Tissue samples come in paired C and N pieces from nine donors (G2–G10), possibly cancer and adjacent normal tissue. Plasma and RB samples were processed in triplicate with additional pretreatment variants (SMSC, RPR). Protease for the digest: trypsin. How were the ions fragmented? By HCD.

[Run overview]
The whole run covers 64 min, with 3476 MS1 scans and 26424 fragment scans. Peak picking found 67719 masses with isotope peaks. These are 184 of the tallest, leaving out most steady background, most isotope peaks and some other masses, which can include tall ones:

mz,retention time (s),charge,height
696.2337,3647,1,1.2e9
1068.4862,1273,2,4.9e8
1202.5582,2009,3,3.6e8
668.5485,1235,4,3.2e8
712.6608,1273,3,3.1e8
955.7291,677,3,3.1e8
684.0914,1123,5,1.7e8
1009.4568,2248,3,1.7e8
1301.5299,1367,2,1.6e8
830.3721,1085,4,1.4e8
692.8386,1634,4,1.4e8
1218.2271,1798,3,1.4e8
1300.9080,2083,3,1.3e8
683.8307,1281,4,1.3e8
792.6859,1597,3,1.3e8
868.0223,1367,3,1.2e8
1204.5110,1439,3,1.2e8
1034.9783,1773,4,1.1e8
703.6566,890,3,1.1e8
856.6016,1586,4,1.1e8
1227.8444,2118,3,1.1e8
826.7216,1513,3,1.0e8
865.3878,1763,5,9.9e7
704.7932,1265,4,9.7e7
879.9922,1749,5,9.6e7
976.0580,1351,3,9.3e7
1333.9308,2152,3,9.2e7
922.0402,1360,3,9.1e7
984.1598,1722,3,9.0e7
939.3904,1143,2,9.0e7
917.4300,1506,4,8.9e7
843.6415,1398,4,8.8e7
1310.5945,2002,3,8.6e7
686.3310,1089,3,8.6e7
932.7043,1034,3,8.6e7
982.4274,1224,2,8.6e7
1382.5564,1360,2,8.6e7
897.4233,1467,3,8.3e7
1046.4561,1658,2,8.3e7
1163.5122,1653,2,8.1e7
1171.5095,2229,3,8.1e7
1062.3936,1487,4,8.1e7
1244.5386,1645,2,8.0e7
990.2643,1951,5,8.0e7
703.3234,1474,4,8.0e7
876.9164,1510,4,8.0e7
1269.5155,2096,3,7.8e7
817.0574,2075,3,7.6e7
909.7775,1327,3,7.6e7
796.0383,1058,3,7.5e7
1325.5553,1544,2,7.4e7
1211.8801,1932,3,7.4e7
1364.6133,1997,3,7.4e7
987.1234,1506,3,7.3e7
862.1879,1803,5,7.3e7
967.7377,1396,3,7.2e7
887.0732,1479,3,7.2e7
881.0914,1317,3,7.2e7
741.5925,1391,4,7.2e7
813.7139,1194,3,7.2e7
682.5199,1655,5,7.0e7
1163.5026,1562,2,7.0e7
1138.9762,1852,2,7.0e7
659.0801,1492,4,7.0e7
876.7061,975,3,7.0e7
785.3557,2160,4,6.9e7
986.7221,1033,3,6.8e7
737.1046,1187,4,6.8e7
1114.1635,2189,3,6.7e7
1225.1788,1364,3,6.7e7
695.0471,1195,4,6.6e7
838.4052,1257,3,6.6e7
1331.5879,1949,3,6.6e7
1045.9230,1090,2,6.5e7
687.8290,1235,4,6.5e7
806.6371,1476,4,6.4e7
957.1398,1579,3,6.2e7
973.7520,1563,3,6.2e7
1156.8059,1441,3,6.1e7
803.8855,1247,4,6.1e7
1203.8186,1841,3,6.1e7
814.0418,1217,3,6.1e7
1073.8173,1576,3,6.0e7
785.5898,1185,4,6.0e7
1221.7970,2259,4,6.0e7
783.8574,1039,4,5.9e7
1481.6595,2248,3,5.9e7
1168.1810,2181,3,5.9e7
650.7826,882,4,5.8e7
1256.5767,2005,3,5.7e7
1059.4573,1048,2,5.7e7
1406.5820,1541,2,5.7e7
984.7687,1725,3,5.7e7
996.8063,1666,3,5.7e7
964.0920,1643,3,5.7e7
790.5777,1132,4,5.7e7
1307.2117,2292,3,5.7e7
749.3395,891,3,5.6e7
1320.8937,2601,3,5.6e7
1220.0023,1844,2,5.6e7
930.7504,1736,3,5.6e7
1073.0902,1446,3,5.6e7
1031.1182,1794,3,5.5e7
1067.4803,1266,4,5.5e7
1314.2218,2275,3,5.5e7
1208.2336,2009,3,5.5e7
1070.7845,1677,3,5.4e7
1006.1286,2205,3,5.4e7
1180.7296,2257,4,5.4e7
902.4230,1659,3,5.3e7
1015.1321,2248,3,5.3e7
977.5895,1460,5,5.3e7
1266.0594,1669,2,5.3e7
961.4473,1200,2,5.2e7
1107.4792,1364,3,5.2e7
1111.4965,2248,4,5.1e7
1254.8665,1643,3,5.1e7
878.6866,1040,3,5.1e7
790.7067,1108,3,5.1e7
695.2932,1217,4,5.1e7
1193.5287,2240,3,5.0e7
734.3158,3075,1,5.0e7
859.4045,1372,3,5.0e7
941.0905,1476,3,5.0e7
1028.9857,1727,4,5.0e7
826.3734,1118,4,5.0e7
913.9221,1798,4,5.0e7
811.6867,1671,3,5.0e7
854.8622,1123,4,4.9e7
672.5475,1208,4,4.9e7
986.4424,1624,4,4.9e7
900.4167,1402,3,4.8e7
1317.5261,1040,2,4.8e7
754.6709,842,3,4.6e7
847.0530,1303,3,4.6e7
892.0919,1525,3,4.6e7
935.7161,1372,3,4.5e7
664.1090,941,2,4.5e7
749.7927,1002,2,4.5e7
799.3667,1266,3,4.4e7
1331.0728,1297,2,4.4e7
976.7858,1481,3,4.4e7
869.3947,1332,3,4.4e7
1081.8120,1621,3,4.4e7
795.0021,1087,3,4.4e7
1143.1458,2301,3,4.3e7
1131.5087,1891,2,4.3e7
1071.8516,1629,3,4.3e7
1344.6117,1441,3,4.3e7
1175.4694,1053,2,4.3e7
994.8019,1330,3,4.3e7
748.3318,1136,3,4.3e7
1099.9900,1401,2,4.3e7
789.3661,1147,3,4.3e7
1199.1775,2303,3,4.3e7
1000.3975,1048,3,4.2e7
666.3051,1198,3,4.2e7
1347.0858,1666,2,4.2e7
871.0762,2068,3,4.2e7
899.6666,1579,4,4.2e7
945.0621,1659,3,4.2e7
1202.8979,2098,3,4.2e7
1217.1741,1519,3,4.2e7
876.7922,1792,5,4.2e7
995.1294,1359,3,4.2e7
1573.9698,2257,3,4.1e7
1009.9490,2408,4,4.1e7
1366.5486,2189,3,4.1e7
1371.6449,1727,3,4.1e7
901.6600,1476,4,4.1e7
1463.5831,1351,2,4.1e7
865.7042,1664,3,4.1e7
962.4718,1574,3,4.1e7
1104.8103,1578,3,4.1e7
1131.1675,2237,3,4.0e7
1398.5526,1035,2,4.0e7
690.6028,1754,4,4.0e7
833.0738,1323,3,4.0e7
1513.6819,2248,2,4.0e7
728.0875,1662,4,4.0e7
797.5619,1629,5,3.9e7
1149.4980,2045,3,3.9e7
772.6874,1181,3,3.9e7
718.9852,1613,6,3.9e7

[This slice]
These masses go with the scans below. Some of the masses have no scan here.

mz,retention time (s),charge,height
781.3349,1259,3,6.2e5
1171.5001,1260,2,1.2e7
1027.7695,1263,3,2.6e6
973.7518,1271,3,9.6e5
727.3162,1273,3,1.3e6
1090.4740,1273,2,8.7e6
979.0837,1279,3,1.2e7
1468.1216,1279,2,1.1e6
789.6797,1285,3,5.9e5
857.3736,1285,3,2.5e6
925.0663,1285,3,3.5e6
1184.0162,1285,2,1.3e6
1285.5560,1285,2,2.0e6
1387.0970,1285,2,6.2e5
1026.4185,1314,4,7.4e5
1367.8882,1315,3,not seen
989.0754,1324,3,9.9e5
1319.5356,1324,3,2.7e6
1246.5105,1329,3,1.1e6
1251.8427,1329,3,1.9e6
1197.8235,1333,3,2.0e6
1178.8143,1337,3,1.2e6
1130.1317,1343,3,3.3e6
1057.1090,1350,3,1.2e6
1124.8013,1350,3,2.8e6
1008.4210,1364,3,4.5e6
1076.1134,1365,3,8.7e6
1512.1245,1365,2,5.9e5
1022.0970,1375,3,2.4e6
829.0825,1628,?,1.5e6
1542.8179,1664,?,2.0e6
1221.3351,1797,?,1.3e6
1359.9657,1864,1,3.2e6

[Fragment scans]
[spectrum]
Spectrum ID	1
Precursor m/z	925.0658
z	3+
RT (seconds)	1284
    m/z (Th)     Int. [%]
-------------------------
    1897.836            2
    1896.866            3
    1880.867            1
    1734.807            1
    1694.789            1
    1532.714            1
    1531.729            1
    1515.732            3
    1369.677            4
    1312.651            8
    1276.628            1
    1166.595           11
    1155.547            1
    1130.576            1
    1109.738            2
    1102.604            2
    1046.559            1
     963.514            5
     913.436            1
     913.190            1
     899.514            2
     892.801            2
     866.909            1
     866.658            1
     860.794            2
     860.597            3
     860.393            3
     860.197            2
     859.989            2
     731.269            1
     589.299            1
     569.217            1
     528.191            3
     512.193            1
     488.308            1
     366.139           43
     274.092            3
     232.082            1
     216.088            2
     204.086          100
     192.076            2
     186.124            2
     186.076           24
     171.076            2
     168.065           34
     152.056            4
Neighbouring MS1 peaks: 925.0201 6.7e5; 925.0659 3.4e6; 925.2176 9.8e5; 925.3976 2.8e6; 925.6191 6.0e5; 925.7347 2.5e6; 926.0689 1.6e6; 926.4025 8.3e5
Peak labels:
168.07  ox HexNAc-2H2O
186.08  ox HexNAc-H2O
204.09  ox HexNAc
366.14  ox HexHexNAc
488.31  y4
512.19  ox HexHexNAcFuc
528.19  ox Hex2HexNAc
589.30  b5
963.51  Y0
1166.60  Y1
1312.65  Y1+Fuc
1369.68  Y2
1515.73  Y2+Fuc
1531.73  Y3
ID: N(+1809.67)M(+15.99)TLLVEK
P(correct): 0.90

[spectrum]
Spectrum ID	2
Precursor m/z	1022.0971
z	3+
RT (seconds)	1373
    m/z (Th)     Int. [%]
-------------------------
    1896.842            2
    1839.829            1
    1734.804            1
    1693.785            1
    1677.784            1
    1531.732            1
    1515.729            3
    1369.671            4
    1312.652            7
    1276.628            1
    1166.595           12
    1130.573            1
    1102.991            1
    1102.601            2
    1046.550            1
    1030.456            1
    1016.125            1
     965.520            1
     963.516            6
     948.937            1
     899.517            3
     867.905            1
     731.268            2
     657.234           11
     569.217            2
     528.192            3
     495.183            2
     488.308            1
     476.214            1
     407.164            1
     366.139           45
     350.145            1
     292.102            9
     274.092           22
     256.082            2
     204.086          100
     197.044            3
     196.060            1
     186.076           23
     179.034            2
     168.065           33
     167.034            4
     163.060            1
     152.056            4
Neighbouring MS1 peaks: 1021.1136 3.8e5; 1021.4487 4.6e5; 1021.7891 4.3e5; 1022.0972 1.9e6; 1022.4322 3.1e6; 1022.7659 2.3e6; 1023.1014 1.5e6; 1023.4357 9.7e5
Peak labels: nothing assigned
ID: no peptide assigned

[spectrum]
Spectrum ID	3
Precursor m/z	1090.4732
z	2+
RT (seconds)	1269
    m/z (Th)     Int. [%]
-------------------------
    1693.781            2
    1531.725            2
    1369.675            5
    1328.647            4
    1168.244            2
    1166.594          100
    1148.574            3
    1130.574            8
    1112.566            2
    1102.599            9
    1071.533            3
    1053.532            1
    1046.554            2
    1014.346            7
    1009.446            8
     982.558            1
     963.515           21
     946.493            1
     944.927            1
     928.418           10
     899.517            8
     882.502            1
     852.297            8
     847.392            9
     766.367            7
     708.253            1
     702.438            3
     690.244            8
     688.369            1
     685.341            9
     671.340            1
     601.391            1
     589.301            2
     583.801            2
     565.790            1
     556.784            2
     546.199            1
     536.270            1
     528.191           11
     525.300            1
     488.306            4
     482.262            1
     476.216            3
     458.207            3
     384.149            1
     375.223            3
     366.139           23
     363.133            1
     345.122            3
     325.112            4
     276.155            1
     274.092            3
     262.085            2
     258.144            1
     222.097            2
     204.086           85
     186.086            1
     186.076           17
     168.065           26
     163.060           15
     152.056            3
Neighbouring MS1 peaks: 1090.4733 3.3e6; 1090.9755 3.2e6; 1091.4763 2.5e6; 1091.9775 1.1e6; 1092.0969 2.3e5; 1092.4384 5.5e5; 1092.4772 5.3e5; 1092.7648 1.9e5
Peak labels:
168.07  ox HexNAc-2H2O
186.08  ox HexNAc-H2O
204.09  ox HexNAc
258.14  y2-H2O
262.09  b2
276.16  y2
345.12  b3-H2O
363.13  b3
366.14  ox HexHexNAc
375.22  y3
458.21  b4-H2O
476.22  b4
482.26  Y0(2+)
488.31  y4
525.30  b5-CH4SO
528.19  ox Hex2HexNAc
583.80  Y1(2+)
589.30  b5
601.39  y5
671.34  b6-NH3
685.34  Y2(2+)
688.37  b6
702.44  y6
766.37  Y3(2+)
847.39  Y4(2+)
928.42  Y5(2+)
963.52  Y0
1166.59  Y1
1369.68  Y2
1531.73  Y3
1693.78  Y4
ID: N(+1216.42)M(+15.99)TLLVEK
P(correct): 0.90

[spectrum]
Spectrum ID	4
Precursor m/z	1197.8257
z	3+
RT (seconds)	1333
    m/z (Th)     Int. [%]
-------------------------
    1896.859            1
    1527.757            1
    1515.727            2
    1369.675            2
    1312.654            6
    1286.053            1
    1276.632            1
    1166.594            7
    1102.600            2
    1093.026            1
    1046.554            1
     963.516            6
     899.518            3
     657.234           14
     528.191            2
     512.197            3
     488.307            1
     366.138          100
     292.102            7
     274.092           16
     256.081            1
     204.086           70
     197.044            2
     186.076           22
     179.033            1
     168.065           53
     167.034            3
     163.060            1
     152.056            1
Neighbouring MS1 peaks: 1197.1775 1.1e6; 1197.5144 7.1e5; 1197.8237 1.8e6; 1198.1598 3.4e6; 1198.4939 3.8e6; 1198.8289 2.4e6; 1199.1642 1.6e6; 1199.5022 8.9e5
Peak labels: nothing assigned
ID: unidentified

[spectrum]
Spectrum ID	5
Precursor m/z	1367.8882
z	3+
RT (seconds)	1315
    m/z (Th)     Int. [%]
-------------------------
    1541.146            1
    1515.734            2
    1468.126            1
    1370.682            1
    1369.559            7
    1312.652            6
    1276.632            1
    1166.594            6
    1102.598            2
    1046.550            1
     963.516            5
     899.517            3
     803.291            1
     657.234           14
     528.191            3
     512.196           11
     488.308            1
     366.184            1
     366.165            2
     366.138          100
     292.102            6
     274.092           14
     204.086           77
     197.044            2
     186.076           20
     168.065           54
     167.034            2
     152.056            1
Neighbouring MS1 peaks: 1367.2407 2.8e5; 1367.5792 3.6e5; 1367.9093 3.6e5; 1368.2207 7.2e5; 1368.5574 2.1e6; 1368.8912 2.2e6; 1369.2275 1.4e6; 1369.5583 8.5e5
Peak labels: nothing assigned
ID: not identified

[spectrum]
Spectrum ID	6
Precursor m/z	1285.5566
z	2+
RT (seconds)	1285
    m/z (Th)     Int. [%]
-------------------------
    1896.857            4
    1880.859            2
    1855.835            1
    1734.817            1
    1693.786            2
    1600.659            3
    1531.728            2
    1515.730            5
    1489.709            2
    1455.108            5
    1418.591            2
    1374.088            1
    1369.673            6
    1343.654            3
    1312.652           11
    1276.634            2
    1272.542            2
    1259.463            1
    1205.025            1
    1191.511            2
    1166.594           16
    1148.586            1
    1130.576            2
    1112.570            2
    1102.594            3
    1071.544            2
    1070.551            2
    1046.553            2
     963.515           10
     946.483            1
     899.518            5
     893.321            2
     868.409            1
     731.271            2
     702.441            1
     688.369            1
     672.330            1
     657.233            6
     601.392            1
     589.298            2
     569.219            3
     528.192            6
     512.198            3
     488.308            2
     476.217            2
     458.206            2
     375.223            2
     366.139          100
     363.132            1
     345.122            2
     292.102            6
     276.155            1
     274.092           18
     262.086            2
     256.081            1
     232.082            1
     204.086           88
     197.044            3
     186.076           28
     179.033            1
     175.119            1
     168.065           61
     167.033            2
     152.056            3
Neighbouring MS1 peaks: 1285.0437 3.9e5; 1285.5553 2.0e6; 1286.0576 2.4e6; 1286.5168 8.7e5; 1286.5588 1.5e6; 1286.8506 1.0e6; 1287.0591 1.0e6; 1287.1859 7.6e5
Peak labels:
168.07  ox HexNAc-2H2O
186.08  ox HexNAc-H2O
204.09  ox HexNAc
262.09  b2
276.16  y2
345.12  b3-H2O
363.13  b3
366.14  ox HexHexNAc
375.22  y3
458.21  b4-H2O
476.22  b4
488.31  y4
512.20  ox HexHexNAcFuc
528.19  ox Hex2HexNAc
589.30  b5
601.39  y5
688.37  b6
702.44  y6
963.52  Y0
1166.59  Y1
1312.65  Y1+Fuc
1369.67  Y2
1515.73  Y2+Fuc
1531.73  Y3
1693.79  Y4
1855.84  Y5
ID: NM(+15.99)TLLVEK carrying about 1607 Da of N-glycan of unsettled composition
P(correct): 0.90

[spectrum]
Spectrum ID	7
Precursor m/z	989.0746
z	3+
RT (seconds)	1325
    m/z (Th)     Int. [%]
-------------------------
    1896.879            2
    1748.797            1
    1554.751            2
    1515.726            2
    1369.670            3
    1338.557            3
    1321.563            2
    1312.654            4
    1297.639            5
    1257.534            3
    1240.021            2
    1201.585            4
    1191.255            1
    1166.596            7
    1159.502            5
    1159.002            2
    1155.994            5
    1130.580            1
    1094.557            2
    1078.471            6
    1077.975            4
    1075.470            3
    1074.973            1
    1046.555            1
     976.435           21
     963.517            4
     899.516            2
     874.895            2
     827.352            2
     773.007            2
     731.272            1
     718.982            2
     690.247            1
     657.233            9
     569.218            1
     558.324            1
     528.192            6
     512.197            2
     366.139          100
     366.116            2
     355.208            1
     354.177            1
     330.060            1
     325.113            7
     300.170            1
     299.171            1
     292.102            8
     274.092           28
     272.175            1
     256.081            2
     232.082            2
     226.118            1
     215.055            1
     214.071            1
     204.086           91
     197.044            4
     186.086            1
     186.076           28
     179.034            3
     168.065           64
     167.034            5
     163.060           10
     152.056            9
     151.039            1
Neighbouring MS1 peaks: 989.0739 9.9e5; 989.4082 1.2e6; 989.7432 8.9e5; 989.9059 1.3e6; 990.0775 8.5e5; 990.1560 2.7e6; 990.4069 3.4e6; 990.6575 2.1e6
Peak labels: nothing assigned
ID: unassigned

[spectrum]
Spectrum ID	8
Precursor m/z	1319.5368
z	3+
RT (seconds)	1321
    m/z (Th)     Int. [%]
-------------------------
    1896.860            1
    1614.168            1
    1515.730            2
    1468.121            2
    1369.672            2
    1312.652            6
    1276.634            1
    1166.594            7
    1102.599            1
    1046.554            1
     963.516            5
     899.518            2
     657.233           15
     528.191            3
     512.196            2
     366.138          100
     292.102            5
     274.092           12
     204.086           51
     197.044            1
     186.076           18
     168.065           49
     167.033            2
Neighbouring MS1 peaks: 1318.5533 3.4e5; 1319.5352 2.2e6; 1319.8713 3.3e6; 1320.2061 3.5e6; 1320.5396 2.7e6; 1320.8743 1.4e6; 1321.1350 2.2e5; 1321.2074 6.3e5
Peak labels: nothing assigned
ID: unassigned

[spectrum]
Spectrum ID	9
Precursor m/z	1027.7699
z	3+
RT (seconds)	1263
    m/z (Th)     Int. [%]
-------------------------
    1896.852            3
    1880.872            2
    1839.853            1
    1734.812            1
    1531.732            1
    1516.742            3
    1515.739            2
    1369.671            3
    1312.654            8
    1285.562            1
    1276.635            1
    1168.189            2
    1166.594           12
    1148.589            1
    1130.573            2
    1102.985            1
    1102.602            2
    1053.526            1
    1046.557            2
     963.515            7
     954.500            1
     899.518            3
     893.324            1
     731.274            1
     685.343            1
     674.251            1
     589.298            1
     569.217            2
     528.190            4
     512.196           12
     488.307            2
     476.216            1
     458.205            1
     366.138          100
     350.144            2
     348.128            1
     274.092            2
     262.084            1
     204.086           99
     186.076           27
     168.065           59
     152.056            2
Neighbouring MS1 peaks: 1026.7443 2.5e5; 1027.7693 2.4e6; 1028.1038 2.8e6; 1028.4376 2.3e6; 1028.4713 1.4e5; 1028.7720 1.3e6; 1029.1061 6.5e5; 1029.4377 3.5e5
Peak labels:
168.07  ox HexNAc-2H2O
186.08  ox HexNAc-H2O
204.09  ox HexNAc
262.08  b2
366.14  ox HexHexNAc
458.21  b4-H2O
476.22  b4
488.31  y4
512.20  ox HexHexNAcFuc
528.19  ox Hex2HexNAc
589.30  b5
685.34  Y2(2+)
963.52  Y0
1166.59  Y1
1312.65  Y1+Fuc
1369.67  Y2
1515.74  Y2+Fuc
1531.73  Y3
ID: NM(+15.99)TLLVEK, glycosylated (about 2118 Da of glycan, composition uncertain)
P(correct): 0.90

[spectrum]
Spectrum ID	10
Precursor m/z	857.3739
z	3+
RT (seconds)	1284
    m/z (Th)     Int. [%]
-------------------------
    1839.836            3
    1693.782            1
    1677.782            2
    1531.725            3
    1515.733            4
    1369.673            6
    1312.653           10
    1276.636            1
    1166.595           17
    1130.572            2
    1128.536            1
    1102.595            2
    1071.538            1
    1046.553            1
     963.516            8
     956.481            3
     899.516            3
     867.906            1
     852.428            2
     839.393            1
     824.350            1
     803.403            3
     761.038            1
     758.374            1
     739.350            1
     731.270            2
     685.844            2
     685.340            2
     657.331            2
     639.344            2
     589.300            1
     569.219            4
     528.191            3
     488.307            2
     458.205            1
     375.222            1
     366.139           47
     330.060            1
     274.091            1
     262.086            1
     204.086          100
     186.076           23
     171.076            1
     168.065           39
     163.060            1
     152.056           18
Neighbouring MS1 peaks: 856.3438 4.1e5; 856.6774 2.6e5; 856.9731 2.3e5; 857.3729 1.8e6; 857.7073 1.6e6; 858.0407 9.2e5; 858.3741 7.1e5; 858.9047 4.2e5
Peak labels:
168.07  ox HexNAc-2H2O
186.08  ox HexNAc-H2O
204.09  ox HexNAc
262.09  b2
366.14  ox HexHexNAc
375.22  y3
458.21  b4-H2O
488.31  y4
528.19  ox Hex2HexNAc
589.30  b5
685.34  Y2(2+)
685.84  Y2(2+) iso1
758.37  Y2+Fuc(2+)
963.52  Y0
1166.60  Y1
1312.65  Y1+Fuc
1369.67  Y2
1515.73  Y2+Fuc
1531.73  Y3
1693.78  Y4
ID: N(+1606.59)M(+15.99)TLLVEK
P(correct): 0.90

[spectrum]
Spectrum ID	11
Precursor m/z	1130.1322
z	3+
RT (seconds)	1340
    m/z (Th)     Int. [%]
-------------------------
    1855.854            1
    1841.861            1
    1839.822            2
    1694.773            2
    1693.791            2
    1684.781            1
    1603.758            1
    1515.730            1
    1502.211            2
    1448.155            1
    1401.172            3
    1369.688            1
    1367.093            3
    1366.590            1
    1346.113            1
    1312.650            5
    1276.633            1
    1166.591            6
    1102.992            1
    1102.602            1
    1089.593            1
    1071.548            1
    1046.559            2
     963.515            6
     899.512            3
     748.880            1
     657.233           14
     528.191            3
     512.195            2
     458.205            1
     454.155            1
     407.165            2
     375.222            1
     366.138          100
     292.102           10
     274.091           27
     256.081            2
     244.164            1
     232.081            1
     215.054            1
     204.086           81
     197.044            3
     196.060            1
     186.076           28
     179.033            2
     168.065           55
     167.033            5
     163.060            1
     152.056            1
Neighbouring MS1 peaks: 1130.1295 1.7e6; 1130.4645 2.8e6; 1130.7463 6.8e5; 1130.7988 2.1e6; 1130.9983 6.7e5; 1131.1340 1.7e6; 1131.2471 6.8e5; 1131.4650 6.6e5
Peak labels: nothing assigned
ID: unknown

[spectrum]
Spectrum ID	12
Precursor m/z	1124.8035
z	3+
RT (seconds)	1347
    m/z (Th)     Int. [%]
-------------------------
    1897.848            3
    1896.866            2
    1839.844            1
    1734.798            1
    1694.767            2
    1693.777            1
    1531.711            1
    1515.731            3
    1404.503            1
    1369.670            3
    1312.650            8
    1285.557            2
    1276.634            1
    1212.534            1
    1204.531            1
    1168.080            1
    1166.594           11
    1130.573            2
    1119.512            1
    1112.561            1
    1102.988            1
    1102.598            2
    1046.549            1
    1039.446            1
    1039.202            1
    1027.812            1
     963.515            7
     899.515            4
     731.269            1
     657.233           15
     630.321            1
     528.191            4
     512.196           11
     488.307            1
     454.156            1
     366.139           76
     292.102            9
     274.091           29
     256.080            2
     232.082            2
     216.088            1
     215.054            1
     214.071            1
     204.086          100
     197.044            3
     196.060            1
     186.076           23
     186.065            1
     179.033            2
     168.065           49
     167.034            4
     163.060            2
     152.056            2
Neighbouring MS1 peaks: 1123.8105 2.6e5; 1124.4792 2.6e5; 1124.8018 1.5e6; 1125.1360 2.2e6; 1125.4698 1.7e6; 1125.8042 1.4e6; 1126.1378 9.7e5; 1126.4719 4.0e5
Peak labels: nothing assigned
ID: no peptide assigned

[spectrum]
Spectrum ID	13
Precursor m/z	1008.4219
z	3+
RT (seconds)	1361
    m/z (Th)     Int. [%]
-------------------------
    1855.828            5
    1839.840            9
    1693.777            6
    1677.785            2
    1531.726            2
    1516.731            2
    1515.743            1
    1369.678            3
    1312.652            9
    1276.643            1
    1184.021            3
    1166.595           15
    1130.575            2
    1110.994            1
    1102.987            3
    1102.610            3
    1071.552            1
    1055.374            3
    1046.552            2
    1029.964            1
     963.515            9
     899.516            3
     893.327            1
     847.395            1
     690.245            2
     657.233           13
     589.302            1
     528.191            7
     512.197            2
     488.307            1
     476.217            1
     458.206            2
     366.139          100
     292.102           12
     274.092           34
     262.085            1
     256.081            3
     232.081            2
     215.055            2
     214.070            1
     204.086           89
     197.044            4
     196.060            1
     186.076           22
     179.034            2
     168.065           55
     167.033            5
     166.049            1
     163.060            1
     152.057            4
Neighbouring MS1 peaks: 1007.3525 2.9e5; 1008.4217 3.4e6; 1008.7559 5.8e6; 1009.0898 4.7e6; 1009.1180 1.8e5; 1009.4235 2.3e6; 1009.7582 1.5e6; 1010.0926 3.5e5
Peak labels:
168.07  ox HexNAc-2H2O
186.08  ox HexNAc-H2O
204.09  ox HexNAc
262.09  b2
274.09  ox NeuAc-H2O
292.10  ox NeuAc
366.14  ox HexHexNAc
458.21  b4-H2O
476.22  b4
488.31  y4
512.20  ox HexHexNAcFuc
528.19  ox Hex2HexNAc
589.30  b5
657.23  ox HexHexNAcNeuAc
847.40  Y4(2+)
963.52  Y0
1166.60  Y1
1312.65  Y1+Fuc
1369.68  Y2
1515.74  Y2+Fuc
1531.73  Y3
1693.78  Y4
1855.83  Y5
ID: N(+2059.73)M(+15.99)TLLVEK
P(correct): 0.90

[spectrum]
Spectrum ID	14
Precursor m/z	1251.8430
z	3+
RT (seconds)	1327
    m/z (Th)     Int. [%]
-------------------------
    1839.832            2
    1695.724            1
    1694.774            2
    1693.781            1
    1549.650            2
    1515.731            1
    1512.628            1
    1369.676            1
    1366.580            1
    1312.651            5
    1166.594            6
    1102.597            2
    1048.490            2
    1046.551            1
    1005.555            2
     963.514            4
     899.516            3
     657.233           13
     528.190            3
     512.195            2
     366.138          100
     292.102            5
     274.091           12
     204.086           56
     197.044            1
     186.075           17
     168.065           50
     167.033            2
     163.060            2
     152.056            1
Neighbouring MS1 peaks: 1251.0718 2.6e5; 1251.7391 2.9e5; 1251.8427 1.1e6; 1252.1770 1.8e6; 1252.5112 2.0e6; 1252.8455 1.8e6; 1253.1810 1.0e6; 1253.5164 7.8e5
Peak labels: nothing assigned
ID: no peptide assigned

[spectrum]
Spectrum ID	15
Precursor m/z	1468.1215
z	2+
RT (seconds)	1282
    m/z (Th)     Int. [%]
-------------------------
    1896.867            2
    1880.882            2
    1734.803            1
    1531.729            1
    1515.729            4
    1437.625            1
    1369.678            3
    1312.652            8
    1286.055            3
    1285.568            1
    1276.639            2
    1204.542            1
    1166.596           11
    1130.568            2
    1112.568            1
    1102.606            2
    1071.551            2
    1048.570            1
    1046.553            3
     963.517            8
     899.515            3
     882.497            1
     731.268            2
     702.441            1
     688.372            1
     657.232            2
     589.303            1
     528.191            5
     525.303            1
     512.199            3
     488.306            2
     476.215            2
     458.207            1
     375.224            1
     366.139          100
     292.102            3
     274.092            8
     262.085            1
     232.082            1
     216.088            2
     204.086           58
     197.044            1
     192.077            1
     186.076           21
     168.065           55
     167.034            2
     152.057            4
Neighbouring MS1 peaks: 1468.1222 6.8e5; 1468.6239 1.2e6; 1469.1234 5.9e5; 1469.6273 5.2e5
Peak labels:
168.07  ox HexNAc-2H2O
186.08  ox HexNAc-H2O
204.09  ox HexNAc
262.09  b2
366.14  ox HexHexNAc
375.22  y3
458.21  b4-H2O
476.22  b4
488.31  y4
512.20  ox HexHexNAcFuc
525.30  b5-CH4SO
528.19  ox Hex2HexNAc
589.30  b5
688.37  b6
702.44  y6
963.52  Y0
1166.60  Y1
1312.65  Y1+Fuc
1369.68  Y2
1515.73  Y2+Fuc
1531.73  Y3
ID: NM(+15.99)TLLVEK, glycosylated (about 1972 Da of glycan, composition uncertain)
P(correct): 0.90

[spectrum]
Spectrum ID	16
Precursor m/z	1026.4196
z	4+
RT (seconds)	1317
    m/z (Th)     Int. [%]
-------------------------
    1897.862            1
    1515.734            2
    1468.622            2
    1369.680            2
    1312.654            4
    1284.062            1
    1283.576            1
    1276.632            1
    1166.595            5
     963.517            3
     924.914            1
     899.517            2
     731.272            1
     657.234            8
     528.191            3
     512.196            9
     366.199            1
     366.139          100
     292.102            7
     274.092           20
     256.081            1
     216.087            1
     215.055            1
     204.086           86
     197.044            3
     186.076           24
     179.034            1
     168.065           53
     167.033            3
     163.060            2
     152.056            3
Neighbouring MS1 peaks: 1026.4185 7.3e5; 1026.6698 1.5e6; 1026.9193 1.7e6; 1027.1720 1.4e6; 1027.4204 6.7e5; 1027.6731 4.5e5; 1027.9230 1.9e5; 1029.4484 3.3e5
Peak labels: nothing assigned
ID: unidentified

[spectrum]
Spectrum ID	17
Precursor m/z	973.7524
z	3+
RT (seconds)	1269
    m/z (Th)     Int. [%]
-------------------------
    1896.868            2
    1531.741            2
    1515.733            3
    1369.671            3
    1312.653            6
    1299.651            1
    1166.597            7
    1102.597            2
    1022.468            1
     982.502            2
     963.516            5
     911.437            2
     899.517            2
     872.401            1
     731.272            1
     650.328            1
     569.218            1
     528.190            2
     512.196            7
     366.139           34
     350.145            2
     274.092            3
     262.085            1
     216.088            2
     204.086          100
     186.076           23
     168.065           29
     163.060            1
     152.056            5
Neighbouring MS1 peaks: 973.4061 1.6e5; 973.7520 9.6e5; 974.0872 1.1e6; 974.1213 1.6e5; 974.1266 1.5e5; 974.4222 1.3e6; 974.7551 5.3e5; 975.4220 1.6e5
Peak labels: nothing assigned
ID: unidentified

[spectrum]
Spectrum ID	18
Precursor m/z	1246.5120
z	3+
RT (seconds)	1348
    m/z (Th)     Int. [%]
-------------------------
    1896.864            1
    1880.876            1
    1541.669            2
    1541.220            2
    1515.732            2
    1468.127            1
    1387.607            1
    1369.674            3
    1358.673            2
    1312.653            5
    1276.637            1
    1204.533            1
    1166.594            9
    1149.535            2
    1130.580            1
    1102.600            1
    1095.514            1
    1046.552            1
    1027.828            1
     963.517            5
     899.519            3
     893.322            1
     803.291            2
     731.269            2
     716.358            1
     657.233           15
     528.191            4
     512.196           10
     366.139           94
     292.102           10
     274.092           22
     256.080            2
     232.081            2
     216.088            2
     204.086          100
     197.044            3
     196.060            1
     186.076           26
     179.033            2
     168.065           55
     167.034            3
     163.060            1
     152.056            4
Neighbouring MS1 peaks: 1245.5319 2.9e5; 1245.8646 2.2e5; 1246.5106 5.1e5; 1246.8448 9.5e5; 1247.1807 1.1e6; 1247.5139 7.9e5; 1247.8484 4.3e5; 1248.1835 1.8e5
Peak labels: nothing assigned
ID: not identified

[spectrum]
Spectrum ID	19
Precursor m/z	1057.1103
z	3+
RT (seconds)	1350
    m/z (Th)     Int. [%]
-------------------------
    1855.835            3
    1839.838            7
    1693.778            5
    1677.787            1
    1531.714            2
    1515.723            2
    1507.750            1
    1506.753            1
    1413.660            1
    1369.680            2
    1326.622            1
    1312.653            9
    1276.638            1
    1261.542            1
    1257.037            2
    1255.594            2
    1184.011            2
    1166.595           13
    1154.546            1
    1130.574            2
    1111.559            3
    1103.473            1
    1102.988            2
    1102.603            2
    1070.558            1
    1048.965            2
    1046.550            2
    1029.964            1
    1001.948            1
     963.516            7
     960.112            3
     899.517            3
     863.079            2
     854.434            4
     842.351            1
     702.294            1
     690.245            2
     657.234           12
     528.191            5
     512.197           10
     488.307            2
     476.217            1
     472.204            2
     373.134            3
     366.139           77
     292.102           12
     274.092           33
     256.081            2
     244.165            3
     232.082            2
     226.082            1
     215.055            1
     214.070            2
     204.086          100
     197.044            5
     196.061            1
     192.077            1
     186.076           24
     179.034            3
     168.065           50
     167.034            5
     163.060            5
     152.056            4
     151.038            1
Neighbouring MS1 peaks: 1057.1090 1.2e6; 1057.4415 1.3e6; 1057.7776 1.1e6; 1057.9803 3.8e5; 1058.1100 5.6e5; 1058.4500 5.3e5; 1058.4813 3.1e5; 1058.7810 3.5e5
Peak labels: nothing assigned
ID: not identified

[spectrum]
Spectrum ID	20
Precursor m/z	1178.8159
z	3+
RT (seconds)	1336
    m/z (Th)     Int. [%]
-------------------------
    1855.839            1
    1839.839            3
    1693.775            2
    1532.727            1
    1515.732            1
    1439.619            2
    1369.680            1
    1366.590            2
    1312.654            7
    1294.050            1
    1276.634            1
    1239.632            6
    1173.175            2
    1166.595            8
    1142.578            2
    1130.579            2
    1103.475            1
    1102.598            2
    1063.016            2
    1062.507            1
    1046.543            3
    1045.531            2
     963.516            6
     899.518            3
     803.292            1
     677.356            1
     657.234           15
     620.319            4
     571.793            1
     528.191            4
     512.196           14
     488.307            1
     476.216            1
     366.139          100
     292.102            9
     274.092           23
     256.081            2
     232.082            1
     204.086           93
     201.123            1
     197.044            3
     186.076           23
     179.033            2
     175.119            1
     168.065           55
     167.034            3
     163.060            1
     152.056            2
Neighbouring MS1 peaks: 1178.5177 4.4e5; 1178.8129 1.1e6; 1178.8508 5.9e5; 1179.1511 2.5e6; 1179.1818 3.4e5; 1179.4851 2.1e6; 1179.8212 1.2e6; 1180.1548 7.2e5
Peak labels: nothing assigned
ID: no reliable match

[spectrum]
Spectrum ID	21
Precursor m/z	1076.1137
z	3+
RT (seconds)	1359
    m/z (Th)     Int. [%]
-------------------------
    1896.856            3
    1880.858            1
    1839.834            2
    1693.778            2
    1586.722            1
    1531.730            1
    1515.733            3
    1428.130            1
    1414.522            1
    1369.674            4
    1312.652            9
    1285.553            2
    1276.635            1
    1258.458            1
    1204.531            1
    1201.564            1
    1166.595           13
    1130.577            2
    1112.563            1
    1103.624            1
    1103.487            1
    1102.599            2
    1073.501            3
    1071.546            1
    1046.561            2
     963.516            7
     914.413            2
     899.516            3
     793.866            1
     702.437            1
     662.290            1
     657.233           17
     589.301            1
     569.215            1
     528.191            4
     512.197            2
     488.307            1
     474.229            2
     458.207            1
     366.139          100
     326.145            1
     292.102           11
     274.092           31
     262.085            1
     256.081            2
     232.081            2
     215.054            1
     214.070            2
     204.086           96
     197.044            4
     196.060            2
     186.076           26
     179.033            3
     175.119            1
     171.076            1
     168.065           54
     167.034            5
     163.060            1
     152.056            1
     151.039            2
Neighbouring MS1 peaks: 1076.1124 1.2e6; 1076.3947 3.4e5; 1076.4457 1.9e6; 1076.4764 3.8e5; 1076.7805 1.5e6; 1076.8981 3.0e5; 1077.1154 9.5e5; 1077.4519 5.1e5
Peak labels:
168.07  ox HexNAc-2H2O
186.08  ox HexNAc-H2O
204.09  ox HexNAc
262.09  b2
274.09  ox NeuAc-H2O
292.10  ox NeuAc
366.14  ox HexHexNAc
458.21  b4-H2O
488.31  y4
512.20  ox HexHexNAcFuc
528.19  ox Hex2HexNAc
589.30  b5
657.23  ox HexHexNAcNeuAc
702.44  y6
963.52  Y0
1166.60  Y1
1312.65  Y1+Fuc
1369.67  Y2
1515.73  Y2+Fuc
1531.73  Y3
1693.78  Y4
ID: N(+2262.81)M(+15.99)TLLVEK
P(correct): 0.90

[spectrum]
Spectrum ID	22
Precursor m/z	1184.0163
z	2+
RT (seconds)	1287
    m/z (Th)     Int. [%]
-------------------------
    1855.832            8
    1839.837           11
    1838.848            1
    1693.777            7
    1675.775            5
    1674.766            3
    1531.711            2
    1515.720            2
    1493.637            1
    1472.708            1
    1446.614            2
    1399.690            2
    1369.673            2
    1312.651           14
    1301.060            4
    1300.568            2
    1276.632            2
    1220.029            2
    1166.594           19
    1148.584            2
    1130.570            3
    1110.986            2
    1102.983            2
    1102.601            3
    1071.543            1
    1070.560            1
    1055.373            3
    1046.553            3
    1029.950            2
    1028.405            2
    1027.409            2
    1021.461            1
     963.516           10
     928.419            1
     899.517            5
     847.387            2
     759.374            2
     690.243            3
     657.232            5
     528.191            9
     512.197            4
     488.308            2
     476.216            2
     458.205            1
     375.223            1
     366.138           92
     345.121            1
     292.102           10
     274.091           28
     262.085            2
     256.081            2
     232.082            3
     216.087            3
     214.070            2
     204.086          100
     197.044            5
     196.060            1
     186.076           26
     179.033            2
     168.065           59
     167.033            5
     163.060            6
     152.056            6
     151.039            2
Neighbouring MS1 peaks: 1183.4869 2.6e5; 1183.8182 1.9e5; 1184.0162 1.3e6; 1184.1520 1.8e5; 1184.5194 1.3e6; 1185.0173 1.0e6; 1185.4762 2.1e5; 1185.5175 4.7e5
Peak labels:
168.07  ox HexNAc-2H2O
186.08  ox HexNAc-H2O
204.09  ox HexNAc
262.09  b2
345.12  b3-H2O
366.14  ox HexHexNAc
375.22  y3
458.21  b4-H2O
476.22  b4
488.31  y4
512.20  ox HexHexNAcFuc
528.19  ox Hex2HexNAc
847.39  Y4(2+)
928.42  Y5(2+)
963.52  Y0
1166.59  Y1
1312.65  Y1+Fuc
1369.67  Y2
1515.72  Y2+Fuc
1531.71  Y3
1693.78  Y4
1855.83  Y5
ID: NM(+15.99)TLLVEK with an N-glycan of about 1404 Da, composition not settled
P(correct): 0.90

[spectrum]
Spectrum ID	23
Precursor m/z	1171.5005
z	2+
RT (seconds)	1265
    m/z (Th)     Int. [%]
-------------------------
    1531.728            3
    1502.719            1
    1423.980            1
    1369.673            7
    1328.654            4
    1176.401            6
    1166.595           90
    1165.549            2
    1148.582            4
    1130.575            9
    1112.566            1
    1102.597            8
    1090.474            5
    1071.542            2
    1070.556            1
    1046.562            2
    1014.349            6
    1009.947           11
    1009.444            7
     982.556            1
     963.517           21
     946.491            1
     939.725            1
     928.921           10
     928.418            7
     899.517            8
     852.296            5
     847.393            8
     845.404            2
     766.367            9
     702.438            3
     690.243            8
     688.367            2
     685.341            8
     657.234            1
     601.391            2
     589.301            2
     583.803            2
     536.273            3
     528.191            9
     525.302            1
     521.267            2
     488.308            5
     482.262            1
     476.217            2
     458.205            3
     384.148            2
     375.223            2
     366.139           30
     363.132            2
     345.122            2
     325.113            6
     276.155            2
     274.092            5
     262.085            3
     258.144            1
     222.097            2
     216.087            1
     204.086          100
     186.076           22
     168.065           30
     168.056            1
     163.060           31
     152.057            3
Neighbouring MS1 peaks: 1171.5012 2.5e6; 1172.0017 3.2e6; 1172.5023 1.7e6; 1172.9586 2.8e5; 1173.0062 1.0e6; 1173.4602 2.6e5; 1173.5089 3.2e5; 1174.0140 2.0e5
Peak labels:
168.07  ox HexNAc-2H2O
186.08  ox HexNAc-H2O
204.09  ox HexNAc
258.14  y2-H2O
262.09  b2
276.16  y2
345.12  b3-H2O
363.13  b3
366.14  ox HexHexNAc
375.22  y3
458.21  b4-H2O
476.22  b4
482.26  Y0(2+)
488.31  y4
525.30  b5-CH4SO
528.19  ox Hex2HexNAc
583.80  Y1(2+)
589.30  b5
601.39  y5
685.34  Y2(2+)
688.37  b6
702.44  y6
766.37  Y3(2+)
847.39  Y4(2+)
928.42  Y5(2+)
928.92  Y5(2+) iso1
963.52  Y0
1166.60  Y1
1369.67  Y2
1531.73  Y3
ID: N(+1378.48)M(+15.99)TLLVEK
P(correct): 0.90

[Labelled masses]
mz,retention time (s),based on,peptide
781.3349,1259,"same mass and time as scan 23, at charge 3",N(+1378.48)M(+15.99)TLLVEK
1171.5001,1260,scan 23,N(+1378.48)M(+15.99)TLLVEK
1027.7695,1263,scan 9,NM(+15.99)TLLVEK carrying about 2118 Da of N-glycan of unsettled composition
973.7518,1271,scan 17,unknown
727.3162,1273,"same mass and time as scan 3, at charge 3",N(+1216.42)M(+15.99)TLLVEK
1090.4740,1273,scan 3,N(+1216.42)M(+15.99)TLLVEK
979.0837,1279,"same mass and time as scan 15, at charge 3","NM(+15.99)TLLVEK with an N-glycan of about 1972 Da, composition not settled"
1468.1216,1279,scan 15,NM(+15.99)TLLVEK carrying about 1972 Da of N-glycan of unsettled composition
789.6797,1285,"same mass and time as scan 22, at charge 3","NM(+15.99)TLLVEK with an N-glycan of about 1404 Da, composition not settled"
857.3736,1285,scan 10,N(+1606.59)M(+15.99)TLLVEK
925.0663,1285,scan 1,N(+1809.67)M(+15.99)TLLVEK
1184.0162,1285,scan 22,"NM(+15.99)TLLVEK with an N-glycan of about 1404 Da, composition not settled"
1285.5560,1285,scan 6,NM(+15.99)TLLVEK plus an N-glycan near 1607 Da; its composition is open
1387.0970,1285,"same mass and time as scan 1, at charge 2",N(+1809.67)M(+15.99)TLLVEK
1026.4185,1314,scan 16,unknown
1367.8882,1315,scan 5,unknown
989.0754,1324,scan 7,unknown
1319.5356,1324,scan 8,unknown
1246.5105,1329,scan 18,unknown
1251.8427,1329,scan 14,unknown
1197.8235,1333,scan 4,unknown
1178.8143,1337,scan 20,unknown
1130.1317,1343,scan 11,unknown
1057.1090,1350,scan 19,unknown
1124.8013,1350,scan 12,unknown
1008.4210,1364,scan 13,N(+2059.73)M(+15.99)TLLVEK
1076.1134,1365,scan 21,N(+2262.81)M(+15.99)TLLVEK
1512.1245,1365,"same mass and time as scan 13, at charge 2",N(+2059.73)M(+15.99)TLLVEK
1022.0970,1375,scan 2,unknown
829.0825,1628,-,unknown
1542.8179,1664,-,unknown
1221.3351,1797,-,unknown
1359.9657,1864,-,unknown